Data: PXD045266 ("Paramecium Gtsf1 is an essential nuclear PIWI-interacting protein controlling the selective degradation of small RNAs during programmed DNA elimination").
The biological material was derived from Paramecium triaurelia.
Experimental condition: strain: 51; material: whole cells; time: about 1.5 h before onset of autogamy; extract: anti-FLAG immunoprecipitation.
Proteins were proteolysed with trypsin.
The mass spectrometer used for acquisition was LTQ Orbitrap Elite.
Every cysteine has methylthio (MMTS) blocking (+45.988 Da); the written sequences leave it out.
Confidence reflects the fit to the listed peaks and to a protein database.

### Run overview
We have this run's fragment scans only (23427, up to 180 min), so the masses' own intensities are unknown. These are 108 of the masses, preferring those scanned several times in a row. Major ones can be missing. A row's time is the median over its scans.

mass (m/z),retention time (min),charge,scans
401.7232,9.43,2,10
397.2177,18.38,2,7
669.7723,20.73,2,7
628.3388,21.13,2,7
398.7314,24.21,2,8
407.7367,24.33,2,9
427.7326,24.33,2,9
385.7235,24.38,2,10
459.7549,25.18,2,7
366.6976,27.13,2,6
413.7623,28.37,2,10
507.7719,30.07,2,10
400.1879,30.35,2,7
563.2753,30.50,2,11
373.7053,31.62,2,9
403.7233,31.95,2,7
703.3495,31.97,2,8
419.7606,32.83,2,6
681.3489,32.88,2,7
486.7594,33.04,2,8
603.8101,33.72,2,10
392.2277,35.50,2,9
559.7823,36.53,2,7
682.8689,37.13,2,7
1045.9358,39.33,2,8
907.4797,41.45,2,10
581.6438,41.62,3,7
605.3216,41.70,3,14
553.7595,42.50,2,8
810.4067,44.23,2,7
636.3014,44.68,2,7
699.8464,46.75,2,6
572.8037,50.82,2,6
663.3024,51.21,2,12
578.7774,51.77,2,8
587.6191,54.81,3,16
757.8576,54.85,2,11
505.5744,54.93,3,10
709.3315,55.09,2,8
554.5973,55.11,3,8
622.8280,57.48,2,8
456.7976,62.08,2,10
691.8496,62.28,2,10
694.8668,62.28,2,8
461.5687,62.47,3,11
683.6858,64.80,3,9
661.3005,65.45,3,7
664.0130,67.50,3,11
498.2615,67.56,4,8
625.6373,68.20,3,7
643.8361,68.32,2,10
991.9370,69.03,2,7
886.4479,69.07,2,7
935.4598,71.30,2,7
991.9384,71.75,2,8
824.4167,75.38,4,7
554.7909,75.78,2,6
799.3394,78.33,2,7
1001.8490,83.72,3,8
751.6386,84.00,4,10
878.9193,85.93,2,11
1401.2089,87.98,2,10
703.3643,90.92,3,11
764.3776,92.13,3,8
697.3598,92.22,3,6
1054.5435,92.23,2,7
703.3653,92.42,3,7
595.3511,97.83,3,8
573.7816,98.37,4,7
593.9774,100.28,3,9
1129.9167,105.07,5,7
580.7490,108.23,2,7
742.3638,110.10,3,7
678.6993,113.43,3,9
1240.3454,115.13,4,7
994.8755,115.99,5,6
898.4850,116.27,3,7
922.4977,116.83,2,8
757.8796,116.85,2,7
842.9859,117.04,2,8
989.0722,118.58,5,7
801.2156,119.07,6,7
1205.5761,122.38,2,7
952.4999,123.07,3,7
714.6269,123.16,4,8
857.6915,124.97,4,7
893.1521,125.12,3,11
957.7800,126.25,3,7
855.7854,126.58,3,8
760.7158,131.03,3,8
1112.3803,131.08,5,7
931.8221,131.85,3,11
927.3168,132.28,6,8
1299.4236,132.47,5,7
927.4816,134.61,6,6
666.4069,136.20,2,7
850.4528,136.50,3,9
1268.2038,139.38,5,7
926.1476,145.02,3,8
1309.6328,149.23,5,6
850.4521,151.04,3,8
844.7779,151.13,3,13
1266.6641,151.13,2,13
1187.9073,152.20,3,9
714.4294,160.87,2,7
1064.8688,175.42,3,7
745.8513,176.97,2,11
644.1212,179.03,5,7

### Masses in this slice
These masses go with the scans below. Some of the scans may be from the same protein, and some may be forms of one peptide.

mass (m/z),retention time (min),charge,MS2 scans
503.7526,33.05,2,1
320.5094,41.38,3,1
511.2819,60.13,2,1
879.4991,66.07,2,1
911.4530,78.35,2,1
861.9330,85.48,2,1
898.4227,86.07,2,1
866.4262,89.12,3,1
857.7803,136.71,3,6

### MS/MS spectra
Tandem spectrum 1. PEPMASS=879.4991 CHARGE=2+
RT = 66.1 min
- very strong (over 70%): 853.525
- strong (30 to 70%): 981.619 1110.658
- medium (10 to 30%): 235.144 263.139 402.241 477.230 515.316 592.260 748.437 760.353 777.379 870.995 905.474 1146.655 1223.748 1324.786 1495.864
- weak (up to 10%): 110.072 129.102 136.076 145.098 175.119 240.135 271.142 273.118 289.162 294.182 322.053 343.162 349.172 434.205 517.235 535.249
Marked peaks:
y1 +R 175.119
y2 +N 289.162
y3 +L 402.241
y7 853.525
y8 +K 981.619
y9 +E 1110.658
y10 +L 1223.748
y11 +T 1324.786
y13 +GN 1495.864
y13^2+ 748.437
b2 +YV 263.139
b4 +GN 434.205
b5 +T 535.249
b7 +LE 777.379
b8 +K 905.474
b5-H2O 517.235
b7-NH3 760.353
a2 235.144
p-NH3^2+ 870.995
int. VGN 271.142
int. GNT 273.118
imm. Y 136.076
Candidates, best first:
1) YVGNTLEKPQILLNR (prob. 99%)

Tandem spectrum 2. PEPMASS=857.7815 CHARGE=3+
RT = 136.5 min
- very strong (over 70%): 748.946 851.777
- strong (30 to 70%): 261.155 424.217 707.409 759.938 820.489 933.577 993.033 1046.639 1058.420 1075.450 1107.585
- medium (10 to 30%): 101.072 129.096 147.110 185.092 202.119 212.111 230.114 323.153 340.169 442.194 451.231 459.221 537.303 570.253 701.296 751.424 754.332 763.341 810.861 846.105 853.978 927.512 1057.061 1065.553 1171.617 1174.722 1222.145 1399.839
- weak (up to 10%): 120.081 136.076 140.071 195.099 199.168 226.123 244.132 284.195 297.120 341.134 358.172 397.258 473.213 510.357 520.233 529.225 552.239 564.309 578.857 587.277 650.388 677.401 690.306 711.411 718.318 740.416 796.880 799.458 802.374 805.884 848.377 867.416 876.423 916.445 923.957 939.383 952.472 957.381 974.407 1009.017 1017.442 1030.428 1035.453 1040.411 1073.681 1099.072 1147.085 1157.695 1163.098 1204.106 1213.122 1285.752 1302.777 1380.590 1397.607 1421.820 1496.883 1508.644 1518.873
Marked peaks: none made
Candidates, best first: not identified

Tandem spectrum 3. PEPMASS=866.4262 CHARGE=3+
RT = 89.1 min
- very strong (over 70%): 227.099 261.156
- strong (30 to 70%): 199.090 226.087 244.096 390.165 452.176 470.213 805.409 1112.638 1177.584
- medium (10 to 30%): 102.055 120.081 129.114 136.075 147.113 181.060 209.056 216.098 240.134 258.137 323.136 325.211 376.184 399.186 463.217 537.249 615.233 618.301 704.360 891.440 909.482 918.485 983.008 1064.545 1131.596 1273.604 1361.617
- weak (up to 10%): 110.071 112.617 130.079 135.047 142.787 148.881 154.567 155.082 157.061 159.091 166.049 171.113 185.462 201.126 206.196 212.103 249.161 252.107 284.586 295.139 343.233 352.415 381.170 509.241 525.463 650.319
Marked peaks:
y1 +K 147.113
y2 +N 261.156
y3 +N(deam) 376.184
y4 +S 463.217
y7 +GLA 704.360
y8 +T 805.409
y9 +I 918.485
y11 +NV 1131.596
y17^2+ 909.482
y18^2+ +F 983.008
y19^2+ +Y 1064.545
y21^2+ +PE 1177.584
b2 +EN 244.096
b3-H2O 323.136
b4-H2O 452.176
b5-H2O 615.233
a1 102.055
a2 216.098
int. GL 171.113
int. NP 212.103
int. HN 252.107
int. PEY 390.165
int. PEYFL 650.319
imm. H 110.071
imm. F 120.081
imm. Y 136.075
Candidates, best first:
1) ENPEYFLLEGHHNVITGLASN(deam)NK (prob. 90%)
2) ENPEYFLLEGHHNVITGLASNN(deam)K (prob. 5%)
Too few site-determining ions to place the modification firmly.

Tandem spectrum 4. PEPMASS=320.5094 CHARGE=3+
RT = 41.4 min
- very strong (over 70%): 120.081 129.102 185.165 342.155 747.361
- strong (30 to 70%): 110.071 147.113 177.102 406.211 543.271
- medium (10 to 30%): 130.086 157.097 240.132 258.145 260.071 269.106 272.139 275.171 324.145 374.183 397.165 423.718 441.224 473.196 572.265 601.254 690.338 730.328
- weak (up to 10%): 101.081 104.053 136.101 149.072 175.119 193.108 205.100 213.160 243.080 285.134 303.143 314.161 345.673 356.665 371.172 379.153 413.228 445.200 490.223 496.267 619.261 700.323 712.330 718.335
Marked peaks:
y1 +K 147.113
y2 +Q 275.171
y3 +M 406.211
y4 +H 543.271
y4^2+ 272.139
y5 +F 690.338
y5^2+ 345.673
y6 +G 747.361
y6^2+ 374.183
y7^2+ +V 423.718
b2 +IV 213.160
y1-H2O 129.102
y1-NH3 130.086
y2-NH3 258.145
y6-NH3 730.328
a2 185.165
int. VG 157.097
int. HM 269.106
int. FH 285.134
int. GFH 342.155
int. HMQ 397.165
int. VGFH 441.224
int. GFHM 473.196
imm. M 104.053
imm. H 110.071
imm. F 120.081
Candidates, best first:
1) IVGFHMQK (prob. 99%)

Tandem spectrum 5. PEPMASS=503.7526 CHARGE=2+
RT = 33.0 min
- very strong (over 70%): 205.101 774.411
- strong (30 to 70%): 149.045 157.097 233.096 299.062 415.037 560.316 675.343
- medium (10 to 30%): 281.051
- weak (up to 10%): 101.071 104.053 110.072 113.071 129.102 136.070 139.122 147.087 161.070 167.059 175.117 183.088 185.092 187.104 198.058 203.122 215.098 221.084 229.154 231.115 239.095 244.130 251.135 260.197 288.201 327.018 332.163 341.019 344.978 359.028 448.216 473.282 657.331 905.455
Marked peaks:
y1 +R 175.117
y2 +I 288.201
y4 +GQ 473.282
y5 +S 560.316
y6 +D 675.343
y7 +V 774.411
y8 +M 905.455
b2 +TM 233.096
b3 +V 332.163
y6-H2O 657.331
a2 205.101
int. MV-CO 203.122
int. MV 231.115
imm. Q 101.071
imm. M 104.053
Candidates, best first:
1) TMVDSGQIR (prob. 99%)

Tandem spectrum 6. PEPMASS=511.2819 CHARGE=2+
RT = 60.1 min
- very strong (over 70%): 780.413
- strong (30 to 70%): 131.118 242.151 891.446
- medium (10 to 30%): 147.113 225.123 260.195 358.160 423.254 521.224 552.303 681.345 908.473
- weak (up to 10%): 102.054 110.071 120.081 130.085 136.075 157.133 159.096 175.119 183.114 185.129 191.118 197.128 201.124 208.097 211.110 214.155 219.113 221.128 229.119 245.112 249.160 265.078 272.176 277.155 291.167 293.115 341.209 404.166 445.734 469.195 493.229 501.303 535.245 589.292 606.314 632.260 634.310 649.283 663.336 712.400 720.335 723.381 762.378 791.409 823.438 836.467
Marked peaks:
y1 +K 147.113
y2 +I 260.195
y4 +EY 552.303
y5 +E 681.345
y6 +V 780.413
y7 +Q 908.473
b2 +LQ 242.151
y1-NH3 130.085
y5-H2O 663.336
y7-NH3 891.446
y7-H2O^2+ 445.734
b2-NH3 225.123
a2 214.155
int. VE-CO 201.124
int. VE 229.119
int. YI-CO 249.160
int. YI 277.155
int. EY 293.115
int. VEE 358.160
int. VEEY 521.224
imm. E 102.054
imm. Y 136.075
Candidates, best first:
1) LQVEEYIK (prob. 99%)

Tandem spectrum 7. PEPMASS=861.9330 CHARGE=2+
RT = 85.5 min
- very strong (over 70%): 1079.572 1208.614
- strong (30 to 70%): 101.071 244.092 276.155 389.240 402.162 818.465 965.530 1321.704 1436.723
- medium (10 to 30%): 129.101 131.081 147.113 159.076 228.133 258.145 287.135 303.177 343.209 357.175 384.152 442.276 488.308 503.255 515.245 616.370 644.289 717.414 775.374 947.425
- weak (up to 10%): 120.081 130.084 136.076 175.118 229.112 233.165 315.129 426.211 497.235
Marked peaks:
y1 +K 147.113
y2 +E 276.155
y3 +I 389.240
y4 +V 488.308
y5 +Q 616.370
y6 +T 717.414
y7 +T 818.465
y8 +F 965.530
y9 +N 1079.572
y10 +E 1208.614
y11 +L 1321.704
y12 +D 1436.723
b2 +SA 159.076
b3 +Q 287.135
b4 +D 402.162
b5 +L 515.245
b6 +E 644.289
y1-H2O 129.101
y1-NH3 130.084
y2-H2O 258.145
b4-H2O 384.152
b5-H2O 497.235
a2 131.081
int. QV 228.133
int. QD 244.092
int. AQD 315.129
int. QDL 357.175
imm. Q 101.071
imm. F 120.081
Candidates, best first:
1) SAQDLENFTTQVIEK (prob. 99%)

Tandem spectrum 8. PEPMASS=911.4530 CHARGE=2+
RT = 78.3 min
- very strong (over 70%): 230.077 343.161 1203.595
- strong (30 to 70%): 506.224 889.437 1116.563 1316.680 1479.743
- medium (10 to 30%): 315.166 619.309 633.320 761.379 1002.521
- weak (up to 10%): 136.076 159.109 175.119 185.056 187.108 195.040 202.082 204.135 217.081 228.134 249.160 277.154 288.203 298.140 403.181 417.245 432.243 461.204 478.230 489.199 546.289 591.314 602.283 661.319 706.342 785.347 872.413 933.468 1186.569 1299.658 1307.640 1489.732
Marked peaks:
y1 +R 175.119
y2 +L 288.203
y3 +E 417.245
y4 +E 546.289
y5 +S 633.320
y6 +Q 761.379
y7 +Q 889.437
y8 +L 1002.521
y9 +N 1116.563
y10 +S 1203.595
y11 +L 1316.680
y12 +Y 1479.743
b2 +DN 230.077
b3 +I 343.161
b4 +Y 506.224
b5 +L 619.309
b6 +S 706.342
b8 +NL 933.468
y7-NH3 872.413
y10-NH3 1186.569
y11-NH3 1299.658
b4-NH3 489.199
b5-NH3 602.283
a2 202.082
a3 315.166
a4 478.230
a5 591.314
int. SE 217.081
int. NI 228.134
int. IY-CO 249.160
int. IY 277.154
imm. Y 136.076
Candidates, best first:
1) DNIYLSNLQQSEELR (prob. 99%)

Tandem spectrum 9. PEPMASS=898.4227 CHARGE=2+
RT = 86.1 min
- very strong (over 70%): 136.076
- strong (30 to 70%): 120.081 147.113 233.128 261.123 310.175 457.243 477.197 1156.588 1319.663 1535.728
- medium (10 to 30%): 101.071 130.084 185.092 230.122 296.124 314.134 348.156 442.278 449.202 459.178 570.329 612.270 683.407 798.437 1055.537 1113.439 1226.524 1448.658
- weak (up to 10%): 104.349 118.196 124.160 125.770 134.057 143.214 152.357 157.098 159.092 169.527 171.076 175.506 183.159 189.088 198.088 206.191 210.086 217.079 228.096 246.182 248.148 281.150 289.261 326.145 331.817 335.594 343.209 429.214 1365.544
Marked peaks: none made
Candidates, best first: no reliable match

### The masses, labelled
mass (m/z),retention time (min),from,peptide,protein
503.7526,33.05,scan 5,TMVDSGQIR,Uncharacterized protein (A0A8S1WZQ4)
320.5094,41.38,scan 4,IVGFHMQK,Uncharacterized protein (A0A8S1TBC6)
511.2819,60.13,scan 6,LQVEEYIK,Uncharacterized protein (A0A8S1WZQ4)
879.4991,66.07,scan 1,YVGNTLEKPQILLNR,Uncharacterized protein (A0A8S1WZQ4)
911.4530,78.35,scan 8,DNIYLSNLQQSEELR,Uncharacterized protein (A0A8S1WZQ4)
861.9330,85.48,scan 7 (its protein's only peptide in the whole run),SAQDLENFTTQVIEK,Small ribosomal subunit protein uS10 (A0A8S1STA1) (rests on one peptide)
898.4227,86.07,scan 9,unknown,-
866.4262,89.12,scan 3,ENPEYFLLEGHHNVITGLASN(deam)NK (site uncertain),Uncharacterized protein (A0A8S1TBC6)
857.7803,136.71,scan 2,unknown,-

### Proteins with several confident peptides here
- Scans 1, 5, 6 and 8: 4 peptides of Uncharacterized protein (POCTA_138.1.T1070186, A0A8S1WZQ4, Paramecium octaurelia). These scans cover residues 181-188, 1043-1057, 1068-1082 and 2127-2135 of its 2260 residues.
- Scans 3 and 4: 2 peptides of Uncharacterized protein (POCTA_138.1.T0250096, A0A8S1TBC6, Paramecium octaurelia). These scans cover residues 26-33 and 154-176 of its 375 residues.